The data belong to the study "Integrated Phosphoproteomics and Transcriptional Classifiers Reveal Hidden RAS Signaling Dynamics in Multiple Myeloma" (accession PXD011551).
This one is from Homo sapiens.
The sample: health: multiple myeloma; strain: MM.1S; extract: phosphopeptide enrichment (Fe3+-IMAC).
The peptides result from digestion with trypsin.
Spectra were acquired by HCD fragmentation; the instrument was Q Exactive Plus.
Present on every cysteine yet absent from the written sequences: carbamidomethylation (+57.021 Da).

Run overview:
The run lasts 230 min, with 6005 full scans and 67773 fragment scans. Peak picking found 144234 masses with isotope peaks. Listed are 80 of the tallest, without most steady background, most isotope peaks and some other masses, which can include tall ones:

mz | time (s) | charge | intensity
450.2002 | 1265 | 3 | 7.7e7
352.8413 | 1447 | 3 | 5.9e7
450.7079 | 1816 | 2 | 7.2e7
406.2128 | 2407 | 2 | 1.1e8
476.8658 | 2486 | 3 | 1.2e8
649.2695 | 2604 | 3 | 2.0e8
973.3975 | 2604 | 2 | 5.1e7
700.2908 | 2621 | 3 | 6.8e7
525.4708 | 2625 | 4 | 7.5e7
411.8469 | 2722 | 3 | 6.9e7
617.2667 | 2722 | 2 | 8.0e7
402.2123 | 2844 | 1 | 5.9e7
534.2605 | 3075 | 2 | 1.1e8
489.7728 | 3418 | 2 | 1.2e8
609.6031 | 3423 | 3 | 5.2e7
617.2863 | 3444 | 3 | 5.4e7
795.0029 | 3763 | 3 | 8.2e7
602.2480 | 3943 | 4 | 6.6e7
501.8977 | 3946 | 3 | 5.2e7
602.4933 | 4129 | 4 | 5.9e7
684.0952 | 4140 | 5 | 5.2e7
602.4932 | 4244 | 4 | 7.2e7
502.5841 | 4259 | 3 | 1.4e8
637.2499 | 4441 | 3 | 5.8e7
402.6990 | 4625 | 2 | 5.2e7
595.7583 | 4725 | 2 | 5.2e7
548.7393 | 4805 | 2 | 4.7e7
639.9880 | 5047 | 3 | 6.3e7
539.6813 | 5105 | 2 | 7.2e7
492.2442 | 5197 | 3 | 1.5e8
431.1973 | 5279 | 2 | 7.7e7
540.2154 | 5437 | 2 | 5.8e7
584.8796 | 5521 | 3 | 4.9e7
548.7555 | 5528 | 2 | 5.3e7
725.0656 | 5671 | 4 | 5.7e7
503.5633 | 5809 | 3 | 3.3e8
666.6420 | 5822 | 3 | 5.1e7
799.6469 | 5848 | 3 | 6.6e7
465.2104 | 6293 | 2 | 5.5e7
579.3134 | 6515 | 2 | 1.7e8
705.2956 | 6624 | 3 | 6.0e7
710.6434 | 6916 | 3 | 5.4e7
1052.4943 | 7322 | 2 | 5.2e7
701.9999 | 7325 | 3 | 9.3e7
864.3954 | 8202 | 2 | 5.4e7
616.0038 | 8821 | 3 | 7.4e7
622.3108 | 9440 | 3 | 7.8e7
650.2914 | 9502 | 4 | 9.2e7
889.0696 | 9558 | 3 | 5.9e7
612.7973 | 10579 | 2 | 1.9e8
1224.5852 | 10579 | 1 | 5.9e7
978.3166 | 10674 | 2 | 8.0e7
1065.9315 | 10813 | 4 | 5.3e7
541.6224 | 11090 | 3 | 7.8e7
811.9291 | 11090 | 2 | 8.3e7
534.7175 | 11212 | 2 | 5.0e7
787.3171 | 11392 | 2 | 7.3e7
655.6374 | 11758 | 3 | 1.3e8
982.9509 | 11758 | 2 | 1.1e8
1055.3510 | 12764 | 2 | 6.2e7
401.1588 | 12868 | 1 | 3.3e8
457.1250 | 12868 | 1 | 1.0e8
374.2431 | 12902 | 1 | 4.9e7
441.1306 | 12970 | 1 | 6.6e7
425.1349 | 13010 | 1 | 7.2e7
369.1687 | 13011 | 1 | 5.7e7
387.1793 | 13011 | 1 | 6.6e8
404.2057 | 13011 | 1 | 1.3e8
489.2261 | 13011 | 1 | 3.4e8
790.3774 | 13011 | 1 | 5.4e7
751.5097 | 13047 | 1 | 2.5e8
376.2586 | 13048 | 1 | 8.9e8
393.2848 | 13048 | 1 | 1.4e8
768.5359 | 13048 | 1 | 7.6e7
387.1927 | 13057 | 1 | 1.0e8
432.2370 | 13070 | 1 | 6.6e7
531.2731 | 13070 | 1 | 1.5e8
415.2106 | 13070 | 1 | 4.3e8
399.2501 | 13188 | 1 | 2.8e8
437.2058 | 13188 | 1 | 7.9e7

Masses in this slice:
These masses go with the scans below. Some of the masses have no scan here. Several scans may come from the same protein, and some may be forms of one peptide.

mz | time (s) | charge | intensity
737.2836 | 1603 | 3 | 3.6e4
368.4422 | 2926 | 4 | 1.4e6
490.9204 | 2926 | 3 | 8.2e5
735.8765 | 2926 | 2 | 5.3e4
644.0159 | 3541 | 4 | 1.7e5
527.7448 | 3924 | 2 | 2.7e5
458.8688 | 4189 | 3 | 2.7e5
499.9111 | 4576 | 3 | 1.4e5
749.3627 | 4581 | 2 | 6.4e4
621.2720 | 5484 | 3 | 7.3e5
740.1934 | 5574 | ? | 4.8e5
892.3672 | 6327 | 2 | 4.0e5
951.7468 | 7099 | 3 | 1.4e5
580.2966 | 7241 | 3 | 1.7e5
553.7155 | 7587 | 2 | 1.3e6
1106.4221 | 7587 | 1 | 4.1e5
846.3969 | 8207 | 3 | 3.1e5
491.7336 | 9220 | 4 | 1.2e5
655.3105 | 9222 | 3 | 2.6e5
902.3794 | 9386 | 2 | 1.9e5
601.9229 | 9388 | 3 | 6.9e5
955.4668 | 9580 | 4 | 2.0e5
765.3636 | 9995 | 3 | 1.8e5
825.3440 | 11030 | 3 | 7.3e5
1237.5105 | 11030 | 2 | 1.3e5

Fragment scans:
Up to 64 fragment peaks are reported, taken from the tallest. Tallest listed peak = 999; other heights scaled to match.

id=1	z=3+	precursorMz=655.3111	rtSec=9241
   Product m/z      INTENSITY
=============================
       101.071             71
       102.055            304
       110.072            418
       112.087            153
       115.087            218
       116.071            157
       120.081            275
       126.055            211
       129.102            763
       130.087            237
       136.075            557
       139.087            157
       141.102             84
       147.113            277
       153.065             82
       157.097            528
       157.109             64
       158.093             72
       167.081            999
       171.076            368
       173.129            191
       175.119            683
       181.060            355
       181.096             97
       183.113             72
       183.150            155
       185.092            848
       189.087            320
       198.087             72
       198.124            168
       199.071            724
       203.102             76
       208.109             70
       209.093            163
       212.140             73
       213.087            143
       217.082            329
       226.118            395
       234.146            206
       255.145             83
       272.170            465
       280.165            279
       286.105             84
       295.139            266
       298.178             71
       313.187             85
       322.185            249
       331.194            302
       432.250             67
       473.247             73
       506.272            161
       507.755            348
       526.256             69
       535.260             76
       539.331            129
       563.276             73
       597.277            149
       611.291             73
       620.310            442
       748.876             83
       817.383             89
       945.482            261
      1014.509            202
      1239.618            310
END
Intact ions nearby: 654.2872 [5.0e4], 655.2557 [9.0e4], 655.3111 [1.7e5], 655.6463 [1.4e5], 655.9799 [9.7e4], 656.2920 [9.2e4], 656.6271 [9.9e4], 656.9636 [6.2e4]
Assignments:
- 129.102: y1-18
- 199.071: b2-18
- 157.097: y3-18(2+)
- 620.310: y11-98(2+)
- 507.755: y9-98(2+)
- 217.082: b2
- 189.087: a2
- 1239.618: y11-98
- 102.055: a1
- 331.194: y3
- 280.165: int. SIP-18
- 147.113: y1
- 945.482: y8
- 130.087: y1-17
- 234.146: y2
- 1014.509: y9-98
- 112.087: immonium R-17
- 817.383: b14(2+)
- 313.187: y3-18
- 473.247: y8(2+)
- 101.071: immonium Q
- 298.178: int. SIP
- 432.250: y4
Assignment: ESIPSLPQS[Phospho]PMRETPSK - high
Protein: Histone-lysine N-methyltransferase 2C (KMT2C, Q8NEZ4)

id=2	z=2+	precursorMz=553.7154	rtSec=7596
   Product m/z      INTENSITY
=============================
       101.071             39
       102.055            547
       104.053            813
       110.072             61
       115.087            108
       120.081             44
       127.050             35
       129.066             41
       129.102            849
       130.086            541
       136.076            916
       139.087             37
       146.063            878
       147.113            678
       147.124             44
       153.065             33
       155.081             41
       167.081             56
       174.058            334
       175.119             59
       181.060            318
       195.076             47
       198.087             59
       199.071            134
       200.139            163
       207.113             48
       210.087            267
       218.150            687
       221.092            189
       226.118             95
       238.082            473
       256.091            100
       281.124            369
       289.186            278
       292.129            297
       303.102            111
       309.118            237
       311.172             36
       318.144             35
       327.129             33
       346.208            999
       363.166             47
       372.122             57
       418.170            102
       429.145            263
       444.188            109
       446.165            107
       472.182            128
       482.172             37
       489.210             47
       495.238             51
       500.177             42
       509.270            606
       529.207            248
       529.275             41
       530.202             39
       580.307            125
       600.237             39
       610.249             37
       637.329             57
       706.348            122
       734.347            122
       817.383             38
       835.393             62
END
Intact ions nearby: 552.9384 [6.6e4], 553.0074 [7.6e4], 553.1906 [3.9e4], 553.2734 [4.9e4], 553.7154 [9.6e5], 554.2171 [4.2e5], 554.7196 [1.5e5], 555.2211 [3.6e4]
Assignments:
- 346.208: y4
- 136.076: immonium Y
- 146.063: a1
- 129.102: y1-18
- 104.053: immonium M
- 218.150: y2
- 147.113: y1
- 509.270: y5
- 102.055: immonium E
- 130.086: y1-17
- 174.058: b1
- 292.129: int. GAY
- 289.186: y3
- 429.145: b4-98
- 221.092: int. YG
- 200.139: y2-18
- 580.307: y6
- 706.348: y8-98
- 303.102: b2
- 835.393: y9-98
- 372.122: b3-98
- 637.329: y7
- 363.166: int. AYGA
- 500.177: b5-98
- 129.066: int. GA
- 101.071: int. GA-28
Assignment: [Acetyl]-MES[Phospho]GAYGAAK - high
Protein: Synaptogyrin-2 (SYNGR2, O43760)

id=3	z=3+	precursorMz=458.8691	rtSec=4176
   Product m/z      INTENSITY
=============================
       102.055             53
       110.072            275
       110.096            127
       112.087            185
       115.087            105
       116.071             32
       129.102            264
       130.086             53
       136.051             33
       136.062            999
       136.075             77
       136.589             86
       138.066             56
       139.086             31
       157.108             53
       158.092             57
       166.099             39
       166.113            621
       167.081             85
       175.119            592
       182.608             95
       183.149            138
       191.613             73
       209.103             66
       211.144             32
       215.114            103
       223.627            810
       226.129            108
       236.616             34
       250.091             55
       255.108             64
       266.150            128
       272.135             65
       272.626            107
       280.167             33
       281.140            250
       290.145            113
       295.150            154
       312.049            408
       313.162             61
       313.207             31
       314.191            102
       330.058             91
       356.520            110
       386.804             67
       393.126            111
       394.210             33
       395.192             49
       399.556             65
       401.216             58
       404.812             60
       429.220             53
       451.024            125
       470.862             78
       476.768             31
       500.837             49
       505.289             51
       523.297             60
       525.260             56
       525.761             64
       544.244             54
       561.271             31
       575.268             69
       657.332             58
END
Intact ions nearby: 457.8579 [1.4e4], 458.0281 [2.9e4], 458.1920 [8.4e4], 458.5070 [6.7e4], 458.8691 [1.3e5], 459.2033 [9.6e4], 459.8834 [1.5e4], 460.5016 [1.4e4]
Assignments:
- 223.627: y3(2+)
- 166.113: y2(2+)
- 175.119: y1
- 281.140: y4(2+)
- 112.087: immonium R-17
- 272.626: y4-17(2+)
- 215.114: y3-17(2+)
- 314.191: y2-17
- 272.135: y4-18(2+)
- 158.092: y1-17
- 544.244: y4-17
- 429.220: y3-17
- 157.108: y1-18
- 313.207: y2-18
- 561.271: y4
Assignment: [Acetyl]-FS[Phospho]WLGTDDRR - low; else [Acetyl]-FSWLGT[Phospho]DDRR - very low
Protein: EH domain-containing protein 3 (EHD3, Q9NZN3), if the peptide is right

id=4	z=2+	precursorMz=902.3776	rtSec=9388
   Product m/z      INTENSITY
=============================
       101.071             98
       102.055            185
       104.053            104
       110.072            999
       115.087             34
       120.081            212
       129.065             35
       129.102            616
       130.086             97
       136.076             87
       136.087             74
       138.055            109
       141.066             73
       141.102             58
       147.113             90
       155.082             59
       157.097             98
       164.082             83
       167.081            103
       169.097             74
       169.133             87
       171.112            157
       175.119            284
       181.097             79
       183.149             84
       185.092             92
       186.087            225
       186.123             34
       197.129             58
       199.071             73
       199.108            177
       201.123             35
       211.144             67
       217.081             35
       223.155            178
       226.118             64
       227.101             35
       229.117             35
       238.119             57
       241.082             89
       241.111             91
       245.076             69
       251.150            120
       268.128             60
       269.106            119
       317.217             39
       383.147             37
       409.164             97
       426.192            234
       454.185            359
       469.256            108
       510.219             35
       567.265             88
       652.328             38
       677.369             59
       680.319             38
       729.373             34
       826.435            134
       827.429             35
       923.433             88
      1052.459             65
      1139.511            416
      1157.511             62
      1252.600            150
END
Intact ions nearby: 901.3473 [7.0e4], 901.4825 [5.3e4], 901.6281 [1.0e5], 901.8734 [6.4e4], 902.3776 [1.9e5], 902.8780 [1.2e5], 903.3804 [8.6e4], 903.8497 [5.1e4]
Assignments:
- 110.072: immonium H
- 1139.511: y9-98
- 454.185: b4
- 175.119: y1
- 426.192: a4
- 186.087: b2
- 120.081: immonium F
- 102.055: immonium E
- 1252.600: y10-98
- 469.256: y3
- 104.053: immonium M
- 101.071: immonium Q
- 567.265: b5
- 923.433: y7-98
- 383.147: int. NMH
Assignment: ANMHISES[Phospho]QQEFFR - fairly high; else ANMHIS[Phospho]ESQQEFFR - very low
Protein: Uncharacterized protein C1orf21 (C1orf21, Q9H246)

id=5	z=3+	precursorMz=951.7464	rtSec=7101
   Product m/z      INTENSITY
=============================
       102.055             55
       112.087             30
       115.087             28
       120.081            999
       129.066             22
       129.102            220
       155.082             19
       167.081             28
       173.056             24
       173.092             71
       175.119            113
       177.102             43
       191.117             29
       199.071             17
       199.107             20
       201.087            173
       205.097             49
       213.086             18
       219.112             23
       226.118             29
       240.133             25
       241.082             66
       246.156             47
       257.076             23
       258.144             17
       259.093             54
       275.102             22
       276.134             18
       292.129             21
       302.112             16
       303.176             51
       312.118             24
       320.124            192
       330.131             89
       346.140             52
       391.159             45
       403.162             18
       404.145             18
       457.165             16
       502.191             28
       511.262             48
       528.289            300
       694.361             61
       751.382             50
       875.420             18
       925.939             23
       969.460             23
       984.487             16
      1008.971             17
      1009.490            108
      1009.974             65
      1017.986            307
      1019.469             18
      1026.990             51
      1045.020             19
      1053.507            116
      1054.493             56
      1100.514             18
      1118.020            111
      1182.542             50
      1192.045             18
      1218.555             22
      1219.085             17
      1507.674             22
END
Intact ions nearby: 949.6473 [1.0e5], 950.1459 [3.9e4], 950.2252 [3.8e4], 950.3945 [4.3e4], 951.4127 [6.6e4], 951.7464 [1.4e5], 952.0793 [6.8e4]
Assignments:
- 120.081: immonium F
- 1017.986: y22-98(2+)
- 528.289: y5
- 320.124: b3
- 201.087: int. AE
- 1053.507: y23-98(2+)
- 175.119: y1
- 1118.020: y24-98(2+)
- 330.131: int. AEE
- 173.092: int. AE-28
- 241.082: int. EE-18
- 694.361: y7-98
- 102.055: immonium E
- 259.093: int. EE
- 303.176: y3
- 751.382: y8-98
- 1182.542: y25-98(2+)
- 205.097: int. GF
- 511.262: y5-17
- 246.156: y2
- 391.159: b4
- 177.102: int. GF-28
- 112.087: immonium R-17
- 191.117: int. FA-28
- 226.118: int. PQ
- 502.191: b5-18
- 312.118: int. AEE-18
- 173.056: b2
- 925.939: y20-98(2+)
- 219.112: int. FA
- 969.460: y21-98(2+)
- 129.066: int. GA
- 292.129: a3
- 155.082: int. GP
- 875.420: y19-98(2+)
- 276.134: int. GFA
- 302.112: b3-18
Assignment: DGFAEEAPSTSRGPGGSQGSQGPS[Phospho]PQGAR at M+1 - fairly high
Protein: Non-structural maintenance of chromosomes element 3 homolog (NSMCE3, Q96MG7)

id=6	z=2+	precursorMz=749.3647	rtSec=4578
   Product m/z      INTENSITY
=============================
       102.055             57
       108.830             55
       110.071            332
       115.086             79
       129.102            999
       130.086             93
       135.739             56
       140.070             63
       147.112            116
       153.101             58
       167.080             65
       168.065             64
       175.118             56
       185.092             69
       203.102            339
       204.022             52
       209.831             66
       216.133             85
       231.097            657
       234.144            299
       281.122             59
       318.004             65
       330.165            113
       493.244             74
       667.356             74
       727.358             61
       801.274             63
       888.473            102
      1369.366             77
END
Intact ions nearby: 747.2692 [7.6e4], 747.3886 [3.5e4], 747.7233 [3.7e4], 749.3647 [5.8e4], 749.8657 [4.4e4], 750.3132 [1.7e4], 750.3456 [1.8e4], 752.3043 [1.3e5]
Assignments:
- 129.102: y1-18
- 231.097: b2
- 203.102: a2
- 234.144: y2
- 147.112: y1
- 330.165: b3
- 888.473: y8
- 130.086: y1-17
- 216.133: y2-18
- 102.055: immonium E
Assignment: TEVLS[Phospho]PNSKVESK - fairly high
Protein: Histone-lysine N-methyltransferase 2C (KMT2C, Q8NEZ4)

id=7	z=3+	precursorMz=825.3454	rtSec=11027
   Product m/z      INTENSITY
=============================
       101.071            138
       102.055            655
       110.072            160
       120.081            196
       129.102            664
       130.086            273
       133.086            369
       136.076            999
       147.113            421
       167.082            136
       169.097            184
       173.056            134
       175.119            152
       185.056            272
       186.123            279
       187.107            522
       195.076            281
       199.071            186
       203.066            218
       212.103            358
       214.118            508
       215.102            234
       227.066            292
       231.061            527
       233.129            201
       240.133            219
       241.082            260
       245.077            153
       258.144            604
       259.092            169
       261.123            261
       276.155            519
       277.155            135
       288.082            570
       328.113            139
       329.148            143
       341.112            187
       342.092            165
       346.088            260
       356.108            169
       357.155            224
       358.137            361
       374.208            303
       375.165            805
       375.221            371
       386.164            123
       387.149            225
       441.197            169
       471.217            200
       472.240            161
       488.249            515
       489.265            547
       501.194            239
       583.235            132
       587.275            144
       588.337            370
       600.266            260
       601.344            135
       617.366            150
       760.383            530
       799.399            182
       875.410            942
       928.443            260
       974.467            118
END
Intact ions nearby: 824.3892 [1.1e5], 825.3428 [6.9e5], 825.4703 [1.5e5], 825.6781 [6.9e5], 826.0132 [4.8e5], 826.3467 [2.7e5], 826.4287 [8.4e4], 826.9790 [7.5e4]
Assignments:
- 136.076: immonium Y
- 875.410: y8
- 375.165: b3
- 129.102: y1-18
- 102.055: immonium E
- 258.144: y2-18
- 288.082: int. DGD
- 489.265: y4
- 760.383: y7
- 231.061: int. DD
- 187.107: int. DV-28
- 276.155: y2
- 488.249: b4
- 214.118: int. VN
- 147.113: y1
- 375.221: y3
- 588.337: y5
- 358.137: b3-17
- 212.103: b2
- 374.208: int. PYL
- 227.066: int. ED-18
- 195.076: b2-17
- 186.123: int. VN-28
- 130.086: y1-17
- 261.123: int. PY
- 346.088: int. DDD
- 241.082: int. EE-18
- 928.443: b8-98
- 215.102: int. DV
- 387.149: int. DVDG
- 357.155: b3-18
- 203.066: int. DD-28
- 233.129: int. PY-28
- 471.217: b4-17
- 799.399: b7-98
- 259.092: int. EE
- 472.240: y4-17
- 245.077: int. ED
- 277.155: int. YL
- 173.056: int. DG
- 386.164: int. GDVN
- 974.467: y9
Assignment: NPYLLS[Phospho]EEEDDDVDGDVNVEK - high
Protein: Ribosome quality control complex subunit NEMF (NEMF, O60524)

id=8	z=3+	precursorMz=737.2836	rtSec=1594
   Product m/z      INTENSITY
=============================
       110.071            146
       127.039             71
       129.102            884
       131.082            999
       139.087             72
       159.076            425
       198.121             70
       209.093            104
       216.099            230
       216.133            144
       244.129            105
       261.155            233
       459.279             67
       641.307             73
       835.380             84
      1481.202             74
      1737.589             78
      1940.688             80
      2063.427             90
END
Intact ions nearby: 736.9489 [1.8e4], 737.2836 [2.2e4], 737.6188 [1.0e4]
Assignments:
- 131.082: y2(2+)
- 129.102: y1-18
- 159.076: b2
- 261.155: y2
- 216.099: b3
- 110.071: immonium H
- 216.133: int. SK
- 244.129: y2-17
- 835.380: y7
Assignment: SAGESKLDS[Phospho]HS[Phospho]DDDTKDNK at M+1 - very low; else SAGES[Phospho]KLDS[Phospho]HSDDDTKDNK at M+1 - very low; else SAGES[Phospho]KLDSHS[Phospho]DDDTKDNK at M+1 - very low
Protein: Centrosome-associated protein 350 (CEP350, Q5VT06), if the peptide is right

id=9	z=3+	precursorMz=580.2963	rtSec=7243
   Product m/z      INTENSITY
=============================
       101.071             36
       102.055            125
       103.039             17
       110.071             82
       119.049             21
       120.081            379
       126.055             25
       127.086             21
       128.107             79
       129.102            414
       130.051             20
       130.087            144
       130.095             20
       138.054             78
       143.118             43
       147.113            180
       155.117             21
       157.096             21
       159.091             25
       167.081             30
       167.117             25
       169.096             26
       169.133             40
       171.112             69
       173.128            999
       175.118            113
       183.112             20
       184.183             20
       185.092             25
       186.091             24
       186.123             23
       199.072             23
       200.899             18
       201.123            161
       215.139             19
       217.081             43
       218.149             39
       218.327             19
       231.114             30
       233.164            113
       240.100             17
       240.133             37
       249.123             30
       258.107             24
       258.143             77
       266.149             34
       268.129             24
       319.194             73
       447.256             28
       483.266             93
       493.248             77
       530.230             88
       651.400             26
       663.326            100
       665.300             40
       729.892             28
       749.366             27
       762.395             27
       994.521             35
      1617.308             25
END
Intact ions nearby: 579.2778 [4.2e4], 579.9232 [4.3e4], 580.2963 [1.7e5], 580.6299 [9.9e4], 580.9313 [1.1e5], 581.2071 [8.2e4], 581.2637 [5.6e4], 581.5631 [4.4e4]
Assignments:
- 173.128: a2
- 129.102: y1-18
- 147.113: y1
- 201.123: b2
- 130.087: y1-17
- 102.055: immonium E
- 663.326: y6
- 258.143: b3
- 319.194: y3
- 171.112: int. LG
- 217.081: int. SE
- 143.118: int. LG-28
- 218.149: y2
- 240.133: b3-18
- 101.071: immonium Q
- 447.256: y4
- 762.395: y7
- 258.107: int. EQ
- 199.072: int. SE-18
- 183.112: b2-18
Assignment: SLGLSRS[Phospho]PVVSEQTAK - fairly high; else SLGLS[Phospho]RSPVVSEQTAK - very low
Protein: Histone-lysine N-methyltransferase 2C (KMT2C, Q8NEZ4)

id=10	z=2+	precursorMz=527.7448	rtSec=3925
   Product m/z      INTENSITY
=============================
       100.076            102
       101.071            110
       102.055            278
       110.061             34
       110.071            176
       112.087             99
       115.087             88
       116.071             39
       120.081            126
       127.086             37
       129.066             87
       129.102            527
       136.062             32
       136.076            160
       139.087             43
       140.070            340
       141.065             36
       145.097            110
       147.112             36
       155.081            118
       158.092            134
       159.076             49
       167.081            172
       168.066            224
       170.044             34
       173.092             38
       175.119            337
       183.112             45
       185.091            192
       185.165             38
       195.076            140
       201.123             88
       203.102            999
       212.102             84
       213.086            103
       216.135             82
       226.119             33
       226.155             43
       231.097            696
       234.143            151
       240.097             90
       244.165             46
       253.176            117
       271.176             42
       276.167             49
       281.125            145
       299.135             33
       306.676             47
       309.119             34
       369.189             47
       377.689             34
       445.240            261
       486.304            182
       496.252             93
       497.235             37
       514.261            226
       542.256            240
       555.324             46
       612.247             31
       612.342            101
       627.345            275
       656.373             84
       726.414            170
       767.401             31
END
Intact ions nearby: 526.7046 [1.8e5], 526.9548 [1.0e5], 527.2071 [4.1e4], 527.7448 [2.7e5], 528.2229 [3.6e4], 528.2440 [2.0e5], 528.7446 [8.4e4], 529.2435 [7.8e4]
Against scan 6, the neutral mass is about 443.24 Da lighter. Shared peaks include that scan's b2, y1 and y2. Moved by the same mass: scan 6's y8 to 445.240 (y4 here).
Assignments:
- 203.102: a2
- 231.097: b2
- 129.102: y1-18
- 102.055: immonium E
- 627.345: y6-98
- 445.240: y4
- 514.261: y5-98
- 726.414: y7-98
- 234.143: y2
- 281.125: int. PNS-18
- 213.086: b2-18
- 216.135: y2-18
- 147.112: y1
- 299.135: int. PNS
Assignment: TEVLS[Phospho]PNSK - high
Protein: Histone-lysine N-methyltransferase 2C (KMT2C, Q8NEZ4)

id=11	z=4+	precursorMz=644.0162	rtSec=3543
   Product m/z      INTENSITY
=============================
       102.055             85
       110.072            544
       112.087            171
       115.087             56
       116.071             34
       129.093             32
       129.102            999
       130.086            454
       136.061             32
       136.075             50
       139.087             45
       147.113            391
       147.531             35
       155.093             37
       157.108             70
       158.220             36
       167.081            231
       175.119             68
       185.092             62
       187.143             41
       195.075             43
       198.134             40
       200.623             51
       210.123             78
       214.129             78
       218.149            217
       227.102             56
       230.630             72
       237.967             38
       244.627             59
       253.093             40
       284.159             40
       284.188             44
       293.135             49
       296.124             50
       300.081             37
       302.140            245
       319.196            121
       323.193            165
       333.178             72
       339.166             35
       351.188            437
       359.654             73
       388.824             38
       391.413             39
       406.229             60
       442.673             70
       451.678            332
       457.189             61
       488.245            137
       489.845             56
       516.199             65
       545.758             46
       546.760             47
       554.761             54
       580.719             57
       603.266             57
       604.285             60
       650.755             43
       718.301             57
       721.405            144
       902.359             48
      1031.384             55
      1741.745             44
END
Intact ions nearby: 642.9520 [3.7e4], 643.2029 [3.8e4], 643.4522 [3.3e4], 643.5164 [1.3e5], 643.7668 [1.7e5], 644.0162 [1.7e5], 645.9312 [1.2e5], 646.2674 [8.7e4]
Assignments:
- 129.102: y1-18
- 110.072: immonium H
- 130.086: y1-17
- 351.188: b3
- 147.113: y1
- 451.678: b8-98(2+)
- 302.140: b5(2+)
- 218.149: y2
- 112.087: immonium R-17
- 323.193: a3
- 721.405: y7
- 488.245: b4
- 319.196: y3
- 102.055: immonium E
- 214.129: b2
- 359.654: b6(2+)
- 333.178: b3-18
- 516.199: b9-98(2+)
- 406.229: y4
- 244.627: b4(2+)
- 580.719: b10-98(2+)
- 603.266: b5
- 718.301: b6
- 227.102: int. PE
- 1031.384: b9-98
- 293.135: b5-18(2+)
- 253.093: int. HD
Assignment: RGHHDDS[Phospho]DEEAS[Phospho]PEKTTLSTAK at M+2 - high
Protein: Centrosome-associated protein 350 (CEP350, Q5VT06)

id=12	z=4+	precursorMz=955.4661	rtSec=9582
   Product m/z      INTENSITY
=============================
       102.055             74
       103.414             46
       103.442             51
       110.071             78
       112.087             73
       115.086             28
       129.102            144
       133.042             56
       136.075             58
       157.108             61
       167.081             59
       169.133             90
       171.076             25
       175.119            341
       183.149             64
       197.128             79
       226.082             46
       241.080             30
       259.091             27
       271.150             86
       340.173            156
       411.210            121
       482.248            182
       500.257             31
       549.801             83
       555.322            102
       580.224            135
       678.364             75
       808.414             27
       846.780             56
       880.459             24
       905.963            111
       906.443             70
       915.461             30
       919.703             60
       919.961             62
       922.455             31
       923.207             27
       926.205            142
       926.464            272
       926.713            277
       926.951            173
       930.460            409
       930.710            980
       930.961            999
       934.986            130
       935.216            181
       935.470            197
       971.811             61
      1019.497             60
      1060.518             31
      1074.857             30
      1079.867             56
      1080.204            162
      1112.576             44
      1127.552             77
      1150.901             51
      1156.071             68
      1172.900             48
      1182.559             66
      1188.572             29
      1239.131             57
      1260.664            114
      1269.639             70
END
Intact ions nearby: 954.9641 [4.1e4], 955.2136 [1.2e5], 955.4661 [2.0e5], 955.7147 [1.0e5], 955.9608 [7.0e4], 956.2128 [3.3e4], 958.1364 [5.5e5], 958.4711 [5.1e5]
Assignments:
- 930.961: precursor-98(4+)+2i
- 930.710: precursor-98(4+)+i
- 930.460: precursor-98(4+)
- 175.119: y1
- 482.248: b5-98
- 1080.204: y29(3+)+i
- 340.173: b3-98
- 580.224: b5
- 411.210: b4-98
- 1260.664: y23-17(2+)
- 905.963: y16(2+)
- 555.322: y5
- 271.150: b2
- 549.801: y10(2+)
- 678.364: b7-98
- 102.055: immonium E
- 112.087: immonium R-17
- 157.108: y1-18
- 1079.867: y29(3+)
- 133.042: immonium C(cam)
Assignment: RNS[Phospho]AAPVENCTPLSSVSRPLQMNETTANRPSPVR at M+2 - fairly high
Protein: Histone-lysine N-methyltransferase 2C (KMT2C, Q8NEZ4)

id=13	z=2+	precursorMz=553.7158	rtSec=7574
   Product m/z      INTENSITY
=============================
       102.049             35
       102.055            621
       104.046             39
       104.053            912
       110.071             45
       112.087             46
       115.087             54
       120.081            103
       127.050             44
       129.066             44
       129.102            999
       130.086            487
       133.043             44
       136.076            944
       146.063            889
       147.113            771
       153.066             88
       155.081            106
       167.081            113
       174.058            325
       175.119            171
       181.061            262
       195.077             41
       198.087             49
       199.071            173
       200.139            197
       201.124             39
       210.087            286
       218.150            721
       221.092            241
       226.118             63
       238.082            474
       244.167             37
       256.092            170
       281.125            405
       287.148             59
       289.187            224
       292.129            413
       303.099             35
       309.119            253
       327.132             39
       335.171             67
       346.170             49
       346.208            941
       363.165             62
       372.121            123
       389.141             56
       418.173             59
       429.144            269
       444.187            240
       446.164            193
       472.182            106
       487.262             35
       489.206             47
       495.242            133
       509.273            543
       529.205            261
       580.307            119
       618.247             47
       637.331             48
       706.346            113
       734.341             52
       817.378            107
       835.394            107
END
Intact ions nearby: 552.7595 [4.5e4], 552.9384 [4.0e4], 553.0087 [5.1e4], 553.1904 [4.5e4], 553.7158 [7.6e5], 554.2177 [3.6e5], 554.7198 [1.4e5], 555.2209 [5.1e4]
The same precursor as scan 2 and at about the same time. The peaks in common include that scan's b2, y1, y2, y3, y4, y5, y6 and y7.
Assignments:
- 129.102: y1-18
- 136.076: immonium Y
- 346.208: y4
- 104.053: immonium M
- 146.063: a1
- 147.113: y1
- 218.150: y2
- 102.055: immonium E
- 509.273: y5
- 130.086: y1-17
- 292.129: int. GAY
- 174.058: b1
- 429.144: b4-98
- 221.092: int. YG
- 289.187: y3
- 200.139: y2-18
- 372.121: b3-98
- 580.307: y6
- 706.346: y8-98
- 835.394: y9-98
- 363.165: int. AYGA
- 637.331: y7
- 129.066: int. GA
- 201.124: y2-17
- 303.099: b2
Assignment: [Acetyl]-MES[Phospho]GAYGAAK - high
Protein: Synaptogyrin-2 (SYNGR2, O43760)

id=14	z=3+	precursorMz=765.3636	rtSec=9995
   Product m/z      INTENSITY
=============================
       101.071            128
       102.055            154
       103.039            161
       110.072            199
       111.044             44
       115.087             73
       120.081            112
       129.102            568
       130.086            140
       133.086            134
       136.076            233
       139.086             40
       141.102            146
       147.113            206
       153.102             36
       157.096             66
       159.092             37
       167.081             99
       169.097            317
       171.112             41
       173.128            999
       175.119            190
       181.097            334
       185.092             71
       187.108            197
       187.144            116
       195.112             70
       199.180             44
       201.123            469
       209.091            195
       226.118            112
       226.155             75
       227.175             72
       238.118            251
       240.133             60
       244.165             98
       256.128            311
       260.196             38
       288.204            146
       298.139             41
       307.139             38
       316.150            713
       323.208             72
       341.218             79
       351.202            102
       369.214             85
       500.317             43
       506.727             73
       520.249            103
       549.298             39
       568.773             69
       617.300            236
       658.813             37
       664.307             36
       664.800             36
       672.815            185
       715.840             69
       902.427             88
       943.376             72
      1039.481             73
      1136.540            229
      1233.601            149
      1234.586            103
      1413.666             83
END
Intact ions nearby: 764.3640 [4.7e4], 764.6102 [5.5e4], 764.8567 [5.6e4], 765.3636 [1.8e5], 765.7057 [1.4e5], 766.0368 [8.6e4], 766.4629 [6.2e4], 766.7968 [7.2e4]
Assignments:
- 173.128: a2
- 316.150: b3
- 201.123: b2
- 256.128: int. PAS
- 238.118: int. PAS-18
- 617.300: y10(2+)
- 1136.540: y9
- 110.072: immonium H
- 175.119: y1
- 102.055: immonium E
- 1233.601: y10
- 288.204: y2
- 101.071: immonium Q
- 520.249: y8(2+)
- 902.427: y7
- 369.214: int. PASL
- 1413.666: y12-98
- 1039.481: y8
- 568.773: y9(2+)
- 298.139: b3-18
- 658.813: y11-98(2+)
Assignment: TVDVPASLPT[Phospho]PPHNNQEELR - fairly high; else TVDVPAS[Phospho]LPTPPHNNQEELR - very low
Protein: Histone-lysine N-methyltransferase 2C (KMT2C, Q8NEZ4)

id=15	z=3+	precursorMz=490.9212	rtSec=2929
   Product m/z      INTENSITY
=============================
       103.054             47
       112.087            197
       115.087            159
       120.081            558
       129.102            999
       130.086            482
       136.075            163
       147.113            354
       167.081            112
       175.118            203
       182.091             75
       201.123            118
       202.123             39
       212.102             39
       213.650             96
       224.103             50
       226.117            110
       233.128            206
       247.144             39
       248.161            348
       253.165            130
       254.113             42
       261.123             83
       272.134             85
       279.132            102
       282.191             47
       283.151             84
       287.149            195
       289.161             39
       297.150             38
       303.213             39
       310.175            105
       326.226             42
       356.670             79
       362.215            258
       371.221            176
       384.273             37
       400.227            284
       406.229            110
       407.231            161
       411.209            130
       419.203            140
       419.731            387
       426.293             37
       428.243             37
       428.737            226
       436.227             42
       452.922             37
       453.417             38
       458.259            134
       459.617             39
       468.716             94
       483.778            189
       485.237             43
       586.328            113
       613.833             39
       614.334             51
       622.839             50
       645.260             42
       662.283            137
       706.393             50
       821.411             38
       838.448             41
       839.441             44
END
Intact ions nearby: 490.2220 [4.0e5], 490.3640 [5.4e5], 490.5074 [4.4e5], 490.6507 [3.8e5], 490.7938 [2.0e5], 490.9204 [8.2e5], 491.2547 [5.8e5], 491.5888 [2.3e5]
Assignments:
- 129.102: y1-18
- 130.086: y1-17
- 419.731: b7-98(2+)
- 147.113: y1
- 248.161: b4-98(2+)
- 362.215: b6-98(2+)
- 112.087: immonium R-17
- 483.778: b8-98(2+)
- 136.075: immonium Y
- 407.231: y3
- 458.259: precursor-98(3+)
- 411.209: b6(2+)
- 253.165: b2-17
- 310.175: y2
- 213.650: b3(2+)
- 468.716: b7(2+)
- 614.334: b10-98(2+)+i
- 485.237: precursor-17(3+)
- 838.448: b7-98
- 613.833: b10-98(2+)
- 297.150: b4(2+)
- 821.411: b6
- 426.293: b3
Assignment: LRRS[Phospho]LDDKPYK - high
Protein: Zinc finger protein 22 (ZNF22, P17026)

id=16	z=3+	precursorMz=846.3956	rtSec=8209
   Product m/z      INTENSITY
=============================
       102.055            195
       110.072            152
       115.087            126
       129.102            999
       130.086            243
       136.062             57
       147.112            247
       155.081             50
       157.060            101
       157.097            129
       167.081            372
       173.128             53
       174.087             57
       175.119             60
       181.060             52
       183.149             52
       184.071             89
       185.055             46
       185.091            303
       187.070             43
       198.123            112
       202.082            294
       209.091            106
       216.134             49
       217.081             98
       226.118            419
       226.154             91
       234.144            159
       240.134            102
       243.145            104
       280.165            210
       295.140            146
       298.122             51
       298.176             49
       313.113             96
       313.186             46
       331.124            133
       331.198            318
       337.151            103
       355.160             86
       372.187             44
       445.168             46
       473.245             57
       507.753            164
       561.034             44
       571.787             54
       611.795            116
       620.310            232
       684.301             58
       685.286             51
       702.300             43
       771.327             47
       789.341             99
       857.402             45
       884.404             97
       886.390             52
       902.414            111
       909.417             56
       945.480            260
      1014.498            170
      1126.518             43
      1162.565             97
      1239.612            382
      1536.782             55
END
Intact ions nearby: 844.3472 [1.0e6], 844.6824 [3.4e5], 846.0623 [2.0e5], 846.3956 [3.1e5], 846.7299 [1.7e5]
Assignments:
- 129.102: y1-18
- 226.118: int. PQ
- 1239.612: y11-98
- 167.081: int. PS-18
- 331.198: y3
- 185.091: int. PS
- 202.082: b2
- 945.480: y8
- 147.112: y1
- 130.086: y1-17
- 620.310: y11-98(2+)
- 280.165: int. SIP-18
- 102.055: immonium E
- 1014.498: y9-98
- 507.753: y9-98(2+)
- 234.144: y2
- 331.124: b3
- 157.097: y3-18(2+)
- 198.123: int. PQ-28
- 902.414: b8
- 243.145: int. NK
- 789.341: b7
- 217.081: int. SE
- 1162.565: y21-98(2+)
- 884.404: b8-18
- 313.113: b3-18
- 184.071: b2-18
- 684.301: b6-18
- 174.087: a2
- 473.245: y8(2+)
- 909.417: y16-17(2+)
- 1536.782: y14-98
- 571.787: y10-98(2+)
- 685.286: b6-17
- 298.176: int. SIP
- 216.134: y2-18
- 771.327: b7-18
- 313.186: y3-18
- 185.055: b2-17
- 445.168: b4
- 372.187: int. ENK
- 702.300: b6
Assignment: NSENKESIPSLPQS[Phospho]PMRETPSK at M+1 - high
Protein: Histone-lysine N-methyltransferase 2C (KMT2C, Q8NEZ4)

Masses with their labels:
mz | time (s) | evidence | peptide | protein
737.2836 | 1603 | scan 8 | SAGESKLDS[Phospho]HS[Phospho]DDDTKDNK at M+1 (only a guess) | CEP350, if the peptide is right
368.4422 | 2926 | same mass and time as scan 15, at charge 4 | LRRS[Phospho]LDDKPYK | ZNF22
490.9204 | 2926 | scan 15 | LRRS[Phospho]LDDKPYK | ZNF22
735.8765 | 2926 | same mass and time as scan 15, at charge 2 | LRRS[Phospho]LDDKPYK | ZNF22
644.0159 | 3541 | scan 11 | RGHHDDS[Phospho]DEEAS[Phospho]PEKTTLSTAK at M+2 | CEP350
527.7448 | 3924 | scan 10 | TEVLS[Phospho]PNSK | KMT2C
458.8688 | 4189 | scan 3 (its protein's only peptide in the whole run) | [Acetyl]-FS[Phospho]WLGTDDRR (uncertain) | EHD3, if the peptide is right (rests on one peptide)
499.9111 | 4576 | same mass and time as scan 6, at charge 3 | TEVLS[Phospho]PNSKVESK | KMT2C
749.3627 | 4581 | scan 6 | TEVLS[Phospho]PNSKVESK | KMT2C
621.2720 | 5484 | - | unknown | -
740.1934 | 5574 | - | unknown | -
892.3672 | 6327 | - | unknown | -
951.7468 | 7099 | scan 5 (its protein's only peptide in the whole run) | DGFAEEAPSTSRGPGGSQGSQGPS[Phospho]PQGAR at M+1 | NSMCE3 (rests on one peptide)
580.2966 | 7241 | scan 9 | SLGLSRS[Phospho]PVVSEQTAK (site uncertain) | KMT2C
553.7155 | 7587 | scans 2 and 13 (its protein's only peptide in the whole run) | [Acetyl]-MES[Phospho]GAYGAAK | SYNGR2 (rests on one peptide)
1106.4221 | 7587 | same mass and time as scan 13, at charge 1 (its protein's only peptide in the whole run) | [Acetyl]-MES[Phospho]GAYGAAK | SYNGR2 (rests on one peptide)
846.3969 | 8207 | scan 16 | NSENKESIPSLPQS[Phospho]PMRETPSK at M+1 | KMT2C
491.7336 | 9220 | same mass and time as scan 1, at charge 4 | ESIPSLPQS[Phospho]PMRETPSK | KMT2C
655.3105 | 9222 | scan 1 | ESIPSLPQS[Phospho]PMRETPSK | KMT2C
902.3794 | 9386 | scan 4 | ANMHISES[Phospho]QQEFFR (site uncertain) | C1orf21
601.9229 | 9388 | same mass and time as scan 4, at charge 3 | ANMHISES[Phospho]QQEFFR (site uncertain) | C1orf21
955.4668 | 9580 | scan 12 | RNS[Phospho]AAPVENCTPLSSVSRPLQMNETTANRPSPVR at M+2 | KMT2C
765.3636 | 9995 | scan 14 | TVDVPASLPT[Phospho]PPHNNQEELR (site uncertain) | KMT2C
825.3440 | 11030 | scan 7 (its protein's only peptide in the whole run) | NPYLLS[Phospho]EEEDDDVDGDVNVEK | NEMF (rests on one peptide)
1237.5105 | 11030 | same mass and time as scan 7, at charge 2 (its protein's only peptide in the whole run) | NPYLLS[Phospho]EEEDDDVDGDVNVEK | NEMF (rests on one peptide)

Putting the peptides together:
- Scans 1, 6, 9, 10, 12, 14 and 16: 7 peptides of Histone-lysine N-methyltransferase 2C (KMT2C, Q8NEZ4). These scans cover residues 1917-1950, 1981-1996, 2824-2836, 3968-3987 and 4254-4275 of its 4911 residues.